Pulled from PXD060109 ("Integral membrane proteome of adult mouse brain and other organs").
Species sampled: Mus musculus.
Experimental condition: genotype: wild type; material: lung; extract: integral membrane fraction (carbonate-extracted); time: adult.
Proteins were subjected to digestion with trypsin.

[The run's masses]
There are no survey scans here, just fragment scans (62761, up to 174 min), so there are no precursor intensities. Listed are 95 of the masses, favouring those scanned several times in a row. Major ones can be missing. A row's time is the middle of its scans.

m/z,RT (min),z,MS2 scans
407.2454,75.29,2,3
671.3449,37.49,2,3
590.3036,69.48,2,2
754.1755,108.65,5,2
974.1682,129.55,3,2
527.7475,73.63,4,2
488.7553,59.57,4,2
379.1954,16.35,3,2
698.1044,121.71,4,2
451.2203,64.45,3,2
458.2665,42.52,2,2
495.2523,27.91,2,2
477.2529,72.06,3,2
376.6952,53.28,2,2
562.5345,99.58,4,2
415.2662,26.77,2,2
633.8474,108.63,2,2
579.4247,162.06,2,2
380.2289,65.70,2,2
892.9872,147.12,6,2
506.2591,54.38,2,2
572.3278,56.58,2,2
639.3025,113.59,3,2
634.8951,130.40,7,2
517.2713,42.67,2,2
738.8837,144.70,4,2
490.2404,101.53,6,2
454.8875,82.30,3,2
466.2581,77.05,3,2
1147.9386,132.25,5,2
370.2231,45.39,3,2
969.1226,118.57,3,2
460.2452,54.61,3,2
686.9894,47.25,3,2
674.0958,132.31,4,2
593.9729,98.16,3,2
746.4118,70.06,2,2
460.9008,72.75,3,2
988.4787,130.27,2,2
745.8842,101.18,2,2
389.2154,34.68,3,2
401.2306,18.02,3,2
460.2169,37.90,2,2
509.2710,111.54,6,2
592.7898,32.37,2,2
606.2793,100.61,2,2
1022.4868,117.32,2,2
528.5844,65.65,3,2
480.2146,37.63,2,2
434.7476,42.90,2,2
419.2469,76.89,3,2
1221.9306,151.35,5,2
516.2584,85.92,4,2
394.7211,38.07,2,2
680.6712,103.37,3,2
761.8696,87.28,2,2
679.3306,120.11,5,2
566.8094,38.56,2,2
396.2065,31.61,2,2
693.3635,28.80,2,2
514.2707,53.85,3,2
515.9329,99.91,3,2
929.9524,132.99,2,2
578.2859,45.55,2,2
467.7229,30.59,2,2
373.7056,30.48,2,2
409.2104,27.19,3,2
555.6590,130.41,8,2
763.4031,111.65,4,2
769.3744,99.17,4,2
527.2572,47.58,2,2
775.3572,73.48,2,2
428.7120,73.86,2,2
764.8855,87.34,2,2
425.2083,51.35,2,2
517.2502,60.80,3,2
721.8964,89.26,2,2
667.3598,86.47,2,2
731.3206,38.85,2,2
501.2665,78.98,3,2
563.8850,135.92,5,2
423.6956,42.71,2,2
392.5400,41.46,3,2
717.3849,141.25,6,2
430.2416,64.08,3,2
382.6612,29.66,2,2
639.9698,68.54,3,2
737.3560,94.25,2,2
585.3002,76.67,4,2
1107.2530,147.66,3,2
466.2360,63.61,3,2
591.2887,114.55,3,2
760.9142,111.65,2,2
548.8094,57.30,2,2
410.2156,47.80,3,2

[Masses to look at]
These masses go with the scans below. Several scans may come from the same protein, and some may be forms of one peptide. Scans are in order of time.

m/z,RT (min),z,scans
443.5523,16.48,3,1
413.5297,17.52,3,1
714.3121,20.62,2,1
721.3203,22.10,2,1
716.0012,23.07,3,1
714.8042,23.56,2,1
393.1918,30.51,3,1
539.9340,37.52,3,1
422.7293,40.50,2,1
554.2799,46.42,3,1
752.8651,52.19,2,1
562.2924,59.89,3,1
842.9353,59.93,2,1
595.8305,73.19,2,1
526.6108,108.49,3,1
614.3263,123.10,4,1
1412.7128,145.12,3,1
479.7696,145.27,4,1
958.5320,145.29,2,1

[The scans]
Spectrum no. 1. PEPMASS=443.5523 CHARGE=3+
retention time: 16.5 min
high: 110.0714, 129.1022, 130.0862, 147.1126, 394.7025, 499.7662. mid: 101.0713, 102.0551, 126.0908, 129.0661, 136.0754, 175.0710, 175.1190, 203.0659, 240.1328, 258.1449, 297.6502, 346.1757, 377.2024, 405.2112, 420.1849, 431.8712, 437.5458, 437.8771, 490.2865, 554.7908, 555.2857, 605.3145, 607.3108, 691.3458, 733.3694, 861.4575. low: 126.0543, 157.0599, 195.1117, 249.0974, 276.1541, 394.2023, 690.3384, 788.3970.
Fragment annotation: [(147.1126, "y1 +K"), (276.1541, "y2 +E"), (377.2024, "y3 +T"), (490.2865, "y4 +L"), (605.3145, "y5 +D"), (733.3694, "y6 +Q"), (499.7662, "y8^2+ +HK"), (607.3108, "y10^2+ +SQ"), (405.2112, "y10^3+"), (203.0659, "b2 +N(deam)S"), (420.1849, "b7^2+"), (129.1022, "y1-18"), (130.0862, "y1-17"), (258.1449, "y2-18"), (554.7908, "y9-18^2+"), (555.2857, "y9-17^2+"), (175.0710, "a2"), (437.5458, "precursor-18^3+"), (437.8771, "precursor-17^3+"), (101.0713, "imm(Q)"), (102.0551, "imm(E)"), (110.0714, "imm(H)")]
Leading candidate: N(deam)SQHKQDLTEK, 98%

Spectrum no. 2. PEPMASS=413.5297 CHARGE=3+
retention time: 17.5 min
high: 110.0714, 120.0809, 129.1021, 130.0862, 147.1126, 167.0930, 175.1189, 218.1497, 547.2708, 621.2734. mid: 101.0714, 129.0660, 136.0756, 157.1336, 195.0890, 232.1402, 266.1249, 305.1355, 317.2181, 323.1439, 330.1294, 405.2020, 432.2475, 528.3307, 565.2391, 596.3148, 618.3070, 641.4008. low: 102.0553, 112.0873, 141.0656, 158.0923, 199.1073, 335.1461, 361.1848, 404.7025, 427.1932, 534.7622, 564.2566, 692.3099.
Fragment annotation: [(147.1126, "y1 +K"), (218.1497, "y2 +A"), (317.2181, "y3 +V"), (432.2475, "y4 +D"), (547.2708, "y5 +D"), (618.3070, "y6 +A"), (129.0660, "b2 +GA"), (323.1439, "b3 +H(cam)"), (564.2566, "b6 +PSG"), (621.2734, "b7 +G"), (692.3099, "b8 +A"), (129.1021, "y1-18"), (130.0862, "y1-17"), (305.1355, "b3-18"), (101.0714, "a2"), (266.1249, "internal AH(cam)"), (330.1294, "internal DDV"), (110.0714, "imm(H)")]
Leading candidate: GAH(cam)PSGGADDVAK, 65%; or (cam)-GAHPSGGADDVAK, 5%

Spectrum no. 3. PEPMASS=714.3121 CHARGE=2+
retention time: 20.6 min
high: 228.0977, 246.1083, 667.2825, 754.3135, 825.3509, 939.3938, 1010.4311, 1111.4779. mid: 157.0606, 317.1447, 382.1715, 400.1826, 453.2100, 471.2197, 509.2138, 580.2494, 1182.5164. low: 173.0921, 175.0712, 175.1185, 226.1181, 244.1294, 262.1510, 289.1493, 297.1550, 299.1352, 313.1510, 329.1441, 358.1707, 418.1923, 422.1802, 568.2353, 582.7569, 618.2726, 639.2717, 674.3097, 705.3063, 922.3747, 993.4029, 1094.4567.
Fragment annotation: [(175.1185, "y1 +R"), (262.1510, "y2 +S"), (422.1802, "y3 +C(cam)"), (509.2138, "y4 +S"), (580.2494, "y5 +A"), (667.2825, "y6 +S"), (754.3135, "y7 +S"), (825.3509, "y8 +A"), (939.3938, "y9 +N"), (1010.4311, "y10 +A"), (1111.4779, "y11 +T"), (1182.5164, "y12 +A"), (175.0712, "b2 +SS"), (246.1083, "b3 +A"), (317.1447, "b4 +A"), (418.1923, "b5 +T"), (674.3097, "b8 +ANA"), (922.3747, "y9-17"), (993.4029, "y10-17"), (1094.4567, "y11-17"), (582.7569, "y12-18^2+"), (618.2726, "y13-18^2+"), (157.0606, "b2-18"), (228.0977, "b3-18"), (299.1352, "b4-18"), (400.1826, "b5-18"), (471.2197, "b6-18"), (289.1493, "a4"), (705.3063, "precursor-18^2+"), (173.0921, "internal AT"), (226.1181, "internal AAT-18"), (244.1294, "internal AAT"), (358.1707, "internal ATAN")]
Leading candidate: SSAATANASSASC(cam)SR, 99%

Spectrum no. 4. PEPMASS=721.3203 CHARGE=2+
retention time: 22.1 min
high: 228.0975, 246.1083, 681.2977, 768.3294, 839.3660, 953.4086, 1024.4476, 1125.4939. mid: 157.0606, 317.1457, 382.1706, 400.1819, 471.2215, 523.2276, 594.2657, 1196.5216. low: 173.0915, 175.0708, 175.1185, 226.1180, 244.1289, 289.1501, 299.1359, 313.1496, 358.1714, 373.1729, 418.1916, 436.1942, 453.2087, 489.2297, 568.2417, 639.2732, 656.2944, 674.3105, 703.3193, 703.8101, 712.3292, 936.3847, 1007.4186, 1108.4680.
Against scan 3, this peptide measures about 14.02 Da heavier. Shared peaks include that scan's b2, b3, b4, b5, b8 and y1. Moved by the same mass: that scan's y3 to 436.1942, y4 to 523.2276, y5 to 594.2657, y6 to 681.2977, y7 to 768.3294.
Fragment annotation: [(175.1185, "y1 +R"), (436.1942, "y3 +C(pam)S"), (523.2276, "y4 +S"), (594.2657, "y5 +A"), (681.2977, "y6 +S"), (768.3294, "y7 +S"), (839.3660, "y8 +A"), (953.4086, "y9 +N"), (1024.4476, "y10 +A"), (1125.4939, "y11 +T"), (1196.5216, "y12 +A"), (175.0708, "b2 +SS"), (246.1083, "b3 +A"), (317.1457, "b4 +A"), (418.1916, "b5 +T"), (489.2297, "b6 +A"), (674.3105, "b8 +NA"), (936.3847, "y9-17"), (1007.4186, "y10-17"), (1108.4680, "y11-17"), (157.0606, "b2-18"), (228.0975, "b3-18"), (299.1359, "b4-18"), (400.1819, "b5-18"), (471.2215, "b6-18"), (656.2944, "b8-18"), (289.1501, "a4"), (173.0915, "internal AT"), (226.1180, "internal AAT-18"), (244.1289, "internal AAT"), (358.1714, "internal ATAN")]
Leading candidate: SSAATANASSASC(pam)SR, 75%

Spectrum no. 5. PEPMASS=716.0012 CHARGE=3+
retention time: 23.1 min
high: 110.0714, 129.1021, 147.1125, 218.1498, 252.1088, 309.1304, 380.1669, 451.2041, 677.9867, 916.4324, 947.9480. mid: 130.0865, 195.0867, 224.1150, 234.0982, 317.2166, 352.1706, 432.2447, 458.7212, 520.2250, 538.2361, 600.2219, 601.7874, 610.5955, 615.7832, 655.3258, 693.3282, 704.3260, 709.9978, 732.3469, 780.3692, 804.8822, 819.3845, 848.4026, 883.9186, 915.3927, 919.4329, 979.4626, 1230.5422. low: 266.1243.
Fragment annotation: [(147.1125, "y1 +K"), (218.1498, "y2 +A"), (317.2166, "y3 +V"), (432.2447, "y4 +D"), (732.3469, "y8"), (819.3845, "y9 +S"), (916.4324, "y10 +P"), (458.7212, "y10^2+"), (655.3258, "y14^2+"), (804.8822, "y17^2+ +PSD"), (848.4026, "y18^2+ +S"), (883.9186, "y19^2+ +A"), (919.4329, "y20^2+ +A"), (947.9480, "y21^2+ +G"), (677.9867, "y22^3+ +H"), (252.1088, "b3 +GGH"), (309.1304, "b4 +G"), (380.1669, "b5 +A"), (451.2041, "b6 +A"), (538.2361, "b7 +S"), (615.7832, "b14^2+"), (915.3927, "b21^2+"), (129.1021, "y1-18"), (130.0865, "y1-17"), (704.3260, "y15-17^2+"), (234.0982, "b3-18"), (520.2250, "b7-18"), (224.1150, "a3"), (352.1706, "a5"), (709.9978, "precursor-18^3+"), (195.0867, "internal GH"), (266.1243, "internal HGA"), (110.0714, "imm(H)")]
Leading candidate: GGHGAASPSDKGAHPSGGADDVAK, 99%

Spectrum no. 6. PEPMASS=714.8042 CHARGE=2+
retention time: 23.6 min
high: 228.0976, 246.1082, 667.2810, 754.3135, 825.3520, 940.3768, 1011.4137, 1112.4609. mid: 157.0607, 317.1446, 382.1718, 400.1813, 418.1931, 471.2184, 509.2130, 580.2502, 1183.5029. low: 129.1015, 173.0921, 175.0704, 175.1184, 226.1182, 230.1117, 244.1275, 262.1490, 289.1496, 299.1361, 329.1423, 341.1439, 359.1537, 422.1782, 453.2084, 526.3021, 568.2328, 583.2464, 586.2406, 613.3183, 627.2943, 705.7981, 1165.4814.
Relative to scan 3, this peptide measures about 0.98 Da heavier. Recurring here: that scan's y1, y2, y3, y4, y5, y6, y7 and y8. Moved by the same mass: scan 3's y9 to 940.3768, y10 to 1011.4137, y11 to 1112.4609, y12 to 1183.5029.
Fragment annotation: [(175.1184, "y1 +R"), (262.1490, "y2 +S"), (422.1782, "y3 +C(cam)"), (509.2130, "y4 +S"), (580.2502, "y5 +A"), (667.2810, "y6 +S"), (754.3135, "y7 +S"), (825.3520, "y8 +A"), (940.3768, "y9 +N(deam)"), (1011.4137, "y10 +A"), (1112.4609, "y11 +T"), (1183.5029, "y12 +A"), (175.0704, "b2 +SS"), (246.1082, "b3 +A"), (317.1446, "b4 +A"), (418.1931, "b5 +T"), (1165.4814, "y12-18"), (583.2464, "y12-18^2+"), (157.0607, "b2-18"), (228.0976, "b3-18"), (299.1361, "b4-18"), (400.1813, "b5-18"), (471.2184, "b6-18"), (586.2406, "b7-18"), (289.1496, "a4"), (705.7981, "precursor-18^2+"), (173.0921, "internal AT"), (226.1182, "internal AAT-18"), (230.1117, "internal SAA"), (244.1275, "internal AAT"), (359.1537, "internal ATAN(deam)")]
Leading candidate: SSAATAN(deam)ASSASC(cam)SR, 99%

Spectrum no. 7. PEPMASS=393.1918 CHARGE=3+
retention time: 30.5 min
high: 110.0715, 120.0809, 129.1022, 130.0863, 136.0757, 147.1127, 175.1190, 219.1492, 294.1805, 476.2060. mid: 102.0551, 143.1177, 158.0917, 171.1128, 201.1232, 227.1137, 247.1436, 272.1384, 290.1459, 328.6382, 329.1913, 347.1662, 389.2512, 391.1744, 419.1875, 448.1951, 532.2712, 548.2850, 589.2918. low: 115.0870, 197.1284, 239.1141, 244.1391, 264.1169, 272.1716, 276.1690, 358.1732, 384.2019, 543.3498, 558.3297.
Fragment annotation: no ion series assigned
Leading candidate: none found

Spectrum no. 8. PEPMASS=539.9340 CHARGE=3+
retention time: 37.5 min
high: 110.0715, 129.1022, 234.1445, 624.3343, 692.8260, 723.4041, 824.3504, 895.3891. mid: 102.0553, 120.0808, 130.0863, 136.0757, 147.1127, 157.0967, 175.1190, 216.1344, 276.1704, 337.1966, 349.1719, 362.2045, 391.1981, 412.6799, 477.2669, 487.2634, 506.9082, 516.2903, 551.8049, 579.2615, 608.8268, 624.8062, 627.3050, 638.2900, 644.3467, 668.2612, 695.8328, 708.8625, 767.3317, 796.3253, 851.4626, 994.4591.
Fragment annotation: [(147.1127, "y1 +K"), (234.1445, "y2 +S"), (349.1719, "y3 +D"), (477.2669, "y4 +K"), (624.3343, "y5 +F"), (723.4041, "y6 +V"), (362.2045, "y6^2+"), (851.4626, "y8 +GA"), (627.3050, "y12^2+"), (695.8328, "y13^2+ +H"), (506.9082, "y15^3+ +GA"), (157.0967, "b2 +VG"), (638.2900, "b7"), (767.3317, "b8 +E"), (824.3504, "b9 +G"), (412.6799, "b9^2+"), (895.3891, "b10 +A"), (994.4591, "b11 +V"), (692.8260, "b14^2+ +FKD"), (130.0863, "y1-17"), (216.1344, "y2-18"), (129.1022, "a2"), (276.1704, "internal FK"), (391.1981, "internal FKD"), (102.0553, "imm(E)"), (110.0715, "imm(H)"), (120.0808, "imm(F)")]
Leading candidate: VGAHGSEEGAVFKDSK, 99%

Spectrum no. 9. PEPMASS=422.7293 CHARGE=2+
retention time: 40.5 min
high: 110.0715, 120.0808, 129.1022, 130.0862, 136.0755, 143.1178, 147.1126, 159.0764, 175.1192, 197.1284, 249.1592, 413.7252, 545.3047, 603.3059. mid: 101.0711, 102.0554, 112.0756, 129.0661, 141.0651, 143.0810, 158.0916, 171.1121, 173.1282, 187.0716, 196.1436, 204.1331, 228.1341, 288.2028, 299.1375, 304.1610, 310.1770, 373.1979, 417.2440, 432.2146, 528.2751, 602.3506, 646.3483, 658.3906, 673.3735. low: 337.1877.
Fragment annotation: [(175.1192, "y1 +R"), (288.2028, "y2 +L"), (417.2440, "y3 +E"), (545.3047, "y4 +Q"), (646.3483, "y5 +T"), (158.0916, "y1-17"), (528.2751, "y4-17"), (171.1121, "a2"), (413.7252, "precursor-18^2+"), (101.0711, "imm(Q)"), (102.0554, "imm(E)")]
Leading candidate: TPTQELR, 99%

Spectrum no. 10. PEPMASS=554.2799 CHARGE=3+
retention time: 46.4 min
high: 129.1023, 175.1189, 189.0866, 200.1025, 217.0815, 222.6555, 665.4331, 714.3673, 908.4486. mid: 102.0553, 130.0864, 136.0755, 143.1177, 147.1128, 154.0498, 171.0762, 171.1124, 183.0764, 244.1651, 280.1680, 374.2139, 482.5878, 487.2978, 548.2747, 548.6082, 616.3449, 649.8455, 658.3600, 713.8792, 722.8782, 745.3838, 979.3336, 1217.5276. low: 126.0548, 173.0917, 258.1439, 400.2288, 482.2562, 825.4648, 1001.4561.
Fragment annotation: [(175.1189, "y1 +R"), (222.6555, "y3^2+ +IR"), (280.1680, "y4^2+ +D"), (658.3600, "y11^2+"), (722.8782, "y12^2+ +E"), (482.2562, "y12^3+"), (217.0815, "b2 +SE"), (1217.5276, "b11"), (649.8455, "y11-17^2+"), (713.8792, "y12-18^2+"), (714.3673, "y12-17^2+"), (189.0866, "a2"), (548.2747, "precursor-18^3+"), (548.6082, "precursor-17^3+"), (102.0553, "imm(E)"), (482.5878, "y12^3+ isotope")]
Leading candidate: SEESSSRLPEDIRR, 90%
Likely also present: AQYEEIAQR [z=2] - b2 200.1025, y3 374.2139, y4 487.2978, y5 616.3449, y6 745.3838, y7 908.4486

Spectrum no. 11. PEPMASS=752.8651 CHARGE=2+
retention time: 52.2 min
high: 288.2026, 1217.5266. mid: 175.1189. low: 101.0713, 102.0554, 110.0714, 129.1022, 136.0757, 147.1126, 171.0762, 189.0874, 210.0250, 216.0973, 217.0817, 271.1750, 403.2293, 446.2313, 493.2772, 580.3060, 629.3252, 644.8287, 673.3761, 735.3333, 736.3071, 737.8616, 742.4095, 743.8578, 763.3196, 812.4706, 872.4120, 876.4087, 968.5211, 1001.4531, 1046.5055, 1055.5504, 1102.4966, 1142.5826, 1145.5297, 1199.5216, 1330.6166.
Against scan 10, this peptide measures about 156.10 Da lighter. Shared peaks include scan 10's b2, b11 and y1. Shifted by that mass, divided by the ion's charge: that scan's y11^2+ to 580.3060 (y10^2+ here), y12^2+ to 644.8287 (y11^2+ here).
Fragment annotation: [(175.1189, "y1 +R"), (288.2026, "y2 +I"), (403.2293, "y3 +D"), (629.3252, "y5 +PE"), (742.4095, "y6 +L"), (493.2772, "y8^2+ +SR"), (580.3060, "y10^2+ +SS"), (644.8287, "y11^2+ +E"), (217.0817, "b2 +SE"), (763.3196, "b7"), (876.4087, "b8 +L"), (1102.4966, "b10 +PE"), (1217.5266, "b11 +D"), (1330.6166, "b12 +I"), (271.1750, "y2-17"), (968.5211, "y8-17"), (1055.5504, "y9-17"), (1142.5826, "y10-17"), (1199.5216, "b11-18"), (189.0874, "a2"), (743.8578, "precursor-18^2+"), (102.0554, "imm(E)")]
Leading candidate: SEESSSRLPEDIR, 99%

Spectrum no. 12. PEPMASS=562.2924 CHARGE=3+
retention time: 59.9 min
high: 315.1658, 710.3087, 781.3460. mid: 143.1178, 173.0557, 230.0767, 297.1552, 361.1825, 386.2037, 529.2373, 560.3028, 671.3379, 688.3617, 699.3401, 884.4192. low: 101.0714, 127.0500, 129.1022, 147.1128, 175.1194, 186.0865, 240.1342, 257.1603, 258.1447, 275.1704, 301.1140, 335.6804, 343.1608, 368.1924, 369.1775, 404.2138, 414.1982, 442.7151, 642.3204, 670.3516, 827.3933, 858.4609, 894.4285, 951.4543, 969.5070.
Fragment annotation: [(147.1128, "y1 +K"), (275.1704, "y2 +Q"), (404.2138, "y3 +E"), (560.3028, "y5 +GV"), (688.3617, "y6 +Q"), (858.4609, "y8 +GL"), (529.2373, "b4"), (642.3204, "b5 +L"), (699.3401, "b6 +G"), (827.3933, "b7 +Q"), (414.1982, "b7^2+"), (884.4192, "b8 +G"), (442.7151, "b8^2+"), (129.1022, "y1-18"), (257.1603, "y2-18"), (258.1447, "y2-17"), (386.2037, "y3-18"), (670.3516, "y6-18"), (671.3379, "y6-17"), (335.6804, "y6-18^2+"), (969.5070, "y9-17"), (101.0714, "a1")]
Leading candidate: QRDELGQGLQGVEQK, 99%

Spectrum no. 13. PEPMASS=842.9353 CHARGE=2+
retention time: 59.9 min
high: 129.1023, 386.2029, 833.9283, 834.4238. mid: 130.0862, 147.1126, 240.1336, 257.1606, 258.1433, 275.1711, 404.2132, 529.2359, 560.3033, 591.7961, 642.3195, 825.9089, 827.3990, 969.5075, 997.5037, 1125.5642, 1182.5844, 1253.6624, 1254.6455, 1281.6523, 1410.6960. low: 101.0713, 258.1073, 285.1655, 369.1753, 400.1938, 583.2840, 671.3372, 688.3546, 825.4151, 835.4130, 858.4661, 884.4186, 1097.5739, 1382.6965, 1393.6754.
Same neutral mass as scan 12, in a different charge state and at about the same time. Shared peaks include scan 12's b7, b8, y1, y2, y3, y5, y6 and y8.
Fragment annotation: [(147.1126, "y1 +K"), (275.1711, "y2 +Q"), (404.2132, "y3 +E"), (560.3033, "y5 +GV"), (688.3546, "y6 +Q"), (858.4661, "y8 +GL"), (285.1655, "b2 +QR"), (400.1938, "b3 +D"), (529.2359, "b4 +E"), (642.3195, "b5 +L"), (827.3990, "b7 +GQ"), (884.4186, "b8 +G"), (997.5037, "b9 +L"), (1125.5642, "b10 +Q"), (1182.5844, "b11 +G"), (591.7961, "b11^2+"), (1281.6523, "b12 +V"), (1410.6960, "b13 +E"), (129.1023, "y1-18"), (130.0862, "y1-17"), (257.1606, "y2-18"), (258.1433, "y2-17"), (386.2029, "y3-18"), (671.3372, "y6-17"), (969.5075, "y9-17"), (1382.6965, "y13-18"), (583.2840, "b11-17^2+"), (1393.6754, "b13-17"), (101.0713, "a1"), (1097.5739, "a10"), (1253.6624, "a12"), (833.9283, "precursor-18^2+"), (834.4238, "precursor-17^2+"), (258.1073, "internal EQ")]
Leading candidate: QRDELGQGLQGVEQK, 98%

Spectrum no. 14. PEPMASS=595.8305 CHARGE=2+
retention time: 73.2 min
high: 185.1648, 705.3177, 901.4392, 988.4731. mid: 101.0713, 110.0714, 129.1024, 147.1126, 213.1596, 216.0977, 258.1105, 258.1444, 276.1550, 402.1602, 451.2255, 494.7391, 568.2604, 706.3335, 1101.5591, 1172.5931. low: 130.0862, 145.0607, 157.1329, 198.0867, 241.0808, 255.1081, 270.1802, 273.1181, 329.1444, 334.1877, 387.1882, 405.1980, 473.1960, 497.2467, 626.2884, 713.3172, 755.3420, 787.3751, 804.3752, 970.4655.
Fragment annotation: no ion series assigned
Leading candidate: no peptide assigned
Some peaks fit a peptide that may have been co-isolated: VLGSQEALSPVHYEEK [z=3] - y1 147.1126, b2 213.1596, b3 270.1802, y2 276.1550, y3 405.1980, y4 568.2604, y5 705.3177, y7 901.4392, y8 988.4731, y9 1101.5591, y10 1172.5931

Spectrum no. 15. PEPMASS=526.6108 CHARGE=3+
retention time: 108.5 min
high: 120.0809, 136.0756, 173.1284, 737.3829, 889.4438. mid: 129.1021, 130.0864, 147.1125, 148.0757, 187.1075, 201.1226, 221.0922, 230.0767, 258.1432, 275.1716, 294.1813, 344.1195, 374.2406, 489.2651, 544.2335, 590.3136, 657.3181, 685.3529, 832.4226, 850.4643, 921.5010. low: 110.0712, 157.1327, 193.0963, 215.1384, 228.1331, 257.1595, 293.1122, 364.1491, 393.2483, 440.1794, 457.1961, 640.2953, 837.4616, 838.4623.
Fragment annotation: [(147.1125, "y1 +K"), (275.1716, "y2 +Q"), (374.2406, "y3 +V"), (489.2651, "y4 +D"), (590.3136, "y5 +T"), (737.3829, "y6 +F"), (850.4643, "y7 +I"), (921.5010, "y8 +A"), (201.1226, "b2 +SI"), (544.2335, "b5 +NDN"), (657.3181, "b6 +I"), (129.1021, "y1-18"), (130.0864, "y1-17"), (257.1595, "y2-18"), (258.1432, "y2-17"), (640.2953, "b6-17"), (173.1284, "a2"), (228.1331, "internal IN"), (230.0767, "internal ND"), (344.1195, "internal NDN"), (364.1491, "internal FTD"), (120.0809, "imm(F)")]
Leading candidate: SINDNIAIFTDVQK, 99%

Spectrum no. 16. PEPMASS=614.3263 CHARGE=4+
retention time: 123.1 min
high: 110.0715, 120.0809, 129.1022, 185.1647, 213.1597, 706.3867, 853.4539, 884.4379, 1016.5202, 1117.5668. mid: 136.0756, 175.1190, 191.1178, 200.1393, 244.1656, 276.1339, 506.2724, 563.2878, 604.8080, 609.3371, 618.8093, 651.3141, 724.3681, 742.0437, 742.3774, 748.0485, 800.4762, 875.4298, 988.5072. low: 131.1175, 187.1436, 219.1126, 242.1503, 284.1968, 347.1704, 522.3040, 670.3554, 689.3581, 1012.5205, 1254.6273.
Fragment annotation: [(175.1190, "y1 +R"), (522.3040, "y4 +FLS"), (609.3371, "y5 +S"), (706.3867, "y6 +P"), (853.4539, "y7 +F"), (1016.5202, "y8 +Y"), (1117.5668, "y9 +T"), (1254.6273, "y10 +H"), (884.4379, "y15^2+"), (1012.5205, "y18^2+ +GAK"), (724.3681, "y19^3+ +F"), (748.0485, "y20^3+ +A"), (213.1597, "b2 +VL"), (284.1968, "b3 +A"), (689.3581, "y6-17"), (618.8093, "y10-18^2+"), (875.4298, "y15-18^2+"), (185.1647, "a2"), (191.1178, "internal AF-28"), (200.1393, "internal AK"), (219.1126, "internal AF"), (276.1339, "internal AFG"), (347.1704, "internal AFGA"), (651.3141, "internal PESSLH"), (110.0715, "imm(H)"), (120.0809, "imm(F)"), (136.0756, "imm(Y)")]
Leading candidate: VLAFGAKPESSLHTYFPSFLSR, 99%

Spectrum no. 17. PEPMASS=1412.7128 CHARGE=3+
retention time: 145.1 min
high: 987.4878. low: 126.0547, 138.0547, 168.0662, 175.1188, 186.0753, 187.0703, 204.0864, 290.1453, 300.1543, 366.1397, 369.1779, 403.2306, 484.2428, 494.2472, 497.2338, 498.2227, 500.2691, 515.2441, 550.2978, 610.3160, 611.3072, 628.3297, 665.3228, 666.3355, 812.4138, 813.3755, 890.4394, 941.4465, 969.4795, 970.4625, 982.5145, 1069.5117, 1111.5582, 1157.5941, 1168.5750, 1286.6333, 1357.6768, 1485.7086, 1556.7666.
Fragment annotation: [(175.1188, "y1 +R"), (290.1453, "y2 +D"), (403.2306, "y3 +L"), (550.2978, "y4 +F"), (665.3228, "y5 +D"), (890.4394, "y7 +PQ"), (987.4878, "y8 +P"), (494.2472, "y8^2+"), (1157.5941, "y10 +GL"), (1286.6333, "y11 +E"), (1357.6768, "y12 +A"), (1556.7666, "y14 +AQ"), (515.2441, "b5"), (628.3297, "b6 +L"), (982.5145, "b10"), (1111.5582, "b11 +E"), (969.4795, "y8-18"), (970.4625, "y8-17"), (369.1779, "b4-17"), (497.2338, "b5-18"), (498.2227, "b5-17"), (610.3160, "b6-18"), (611.3072, "b6-17"), (187.0703, "internal GE"), (300.1543, "internal LGE"), (484.2428, "internal PGTVE")]
Leading candidate: QSLGELPGTVESLQEQVLSLLSQDQAQAEGLPPQDFLDR, 90%

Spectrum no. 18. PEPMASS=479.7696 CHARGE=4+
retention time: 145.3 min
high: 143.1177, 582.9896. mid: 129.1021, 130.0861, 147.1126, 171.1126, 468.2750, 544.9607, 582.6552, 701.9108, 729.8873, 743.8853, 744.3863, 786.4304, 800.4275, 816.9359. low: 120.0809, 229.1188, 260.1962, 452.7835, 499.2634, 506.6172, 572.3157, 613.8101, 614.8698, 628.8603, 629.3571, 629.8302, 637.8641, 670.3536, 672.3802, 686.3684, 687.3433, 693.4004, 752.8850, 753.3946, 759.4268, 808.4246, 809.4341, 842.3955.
Fragment annotation: [(147.1126, "y1 +K"), (260.1962, "y2 +L"), (452.7835, "y7^2+"), (701.9108, "y11^2+"), (468.2750, "y11^3+"), (759.4268, "y12^2+ +D"), (506.6172, "y12^3+"), (816.9359, "y13^2+ +D"), (544.9607, "y13^3+"), (582.6552, "y14^3+ +L"), (171.1126, "b2 +GL"), (129.1021, "y1-18"), (130.0861, "y1-17"), (693.4004, "y11-17^2+"), (808.4246, "y13-17^2+"), (143.1177, "a2"), (229.1188, "internal LD"), (499.2634, "internal DLRN"), (120.0809, "imm(F)"), (582.9896, "y14^3+ isotope")]
Leading candidate: GLLDDLRNDLDRLFLK, 90%

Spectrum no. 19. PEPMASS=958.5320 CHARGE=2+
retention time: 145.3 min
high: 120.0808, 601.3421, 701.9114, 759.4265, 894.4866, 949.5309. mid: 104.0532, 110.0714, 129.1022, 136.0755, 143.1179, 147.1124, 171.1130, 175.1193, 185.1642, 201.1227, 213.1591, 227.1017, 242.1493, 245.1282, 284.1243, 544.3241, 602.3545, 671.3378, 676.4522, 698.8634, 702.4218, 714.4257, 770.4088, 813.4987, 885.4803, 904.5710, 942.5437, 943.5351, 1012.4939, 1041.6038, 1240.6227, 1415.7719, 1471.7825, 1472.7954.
The same neutral mass as scan 18, at another charge and at about the same time. Shared peaks include that scan's b2, y1, y11^2+ and y12^2+.
Fragment annotation: [(147.1124, "y1 +K"), (676.4522, "y5"), (904.5710, "y7 +LD"), (701.9114, "y11^2+"), (759.4265, "y12^2+ +D"), (171.1130, "b2 +GL"), (1240.6227, "b11"), (698.8634, "b12^2+ +R"), (885.4803, "b15^2+ +LFL"), (129.1022, "y1-18"), (143.1179, "a2"), (949.5309, "precursor-18^2+"), (120.0808, "imm(F)")]
Leading candidate: GLLDDLRNDLDRLFLK, 90%

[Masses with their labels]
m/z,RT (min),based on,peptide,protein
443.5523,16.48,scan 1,N(deam)SQHKQDLTEK,Ckap4
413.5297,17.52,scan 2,GAH(cam)PSGGADDVAK (uncertain),"Ckap4, if the peptide is right"
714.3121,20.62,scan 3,SSAATANASSASC(cam)SR,Ckap4
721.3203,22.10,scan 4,SSAATANASSASC(pam)SR (uncertain),"Ckap4, if the peptide is right"
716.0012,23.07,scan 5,GGHGAASPSDKGAHPSGGADDVAK,Ckap4
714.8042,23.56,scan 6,SSAATAN(deam)ASSASC(cam)SR,Ckap4
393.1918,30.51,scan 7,no label,-
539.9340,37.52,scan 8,VGAHGSEEGAVFKDSK,Ckap4
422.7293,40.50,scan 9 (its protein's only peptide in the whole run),TPTQELR,Pnpla6 (rests on one peptide)
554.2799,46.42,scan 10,SEESSSRLPEDIRR,Ckap4
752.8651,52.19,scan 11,SEESSSRLPEDIR,Ckap4
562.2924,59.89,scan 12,QRDELGQGLQGVEQK,Ckap4
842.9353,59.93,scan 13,QRDELGQGLQGVEQK,Ckap4
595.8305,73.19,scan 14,no label,-
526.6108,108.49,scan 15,SINDNIAIFTDVQK,Ckap4
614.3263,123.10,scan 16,VLAFGAKPESSLHTYFPSFLSR,Tmem214
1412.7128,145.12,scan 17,QSLGELPGTVESLQEQVLSLLSQDQAQAEGLPPQDFLDR,Ckap4
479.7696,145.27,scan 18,GLLDDLRNDLDRLFLK,Ckap4
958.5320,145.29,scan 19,GLLDDLRNDLDRLFLK,Ckap4

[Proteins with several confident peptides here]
- Scans 1, 3, 5, 6, 8, 10, 11, 12, 13, 15, 17, 18 and 19: 10 peptides of Cytoskeleton-associated protein 4 (Ckap4, Q8BMK4). These scans cover residues 11-34, 67-81, 126-140, 157-167, 226-239, 339-352, 362-377, 467-505 and 552-567 of its 575 residues. Scans 2 and 4 may belong here too.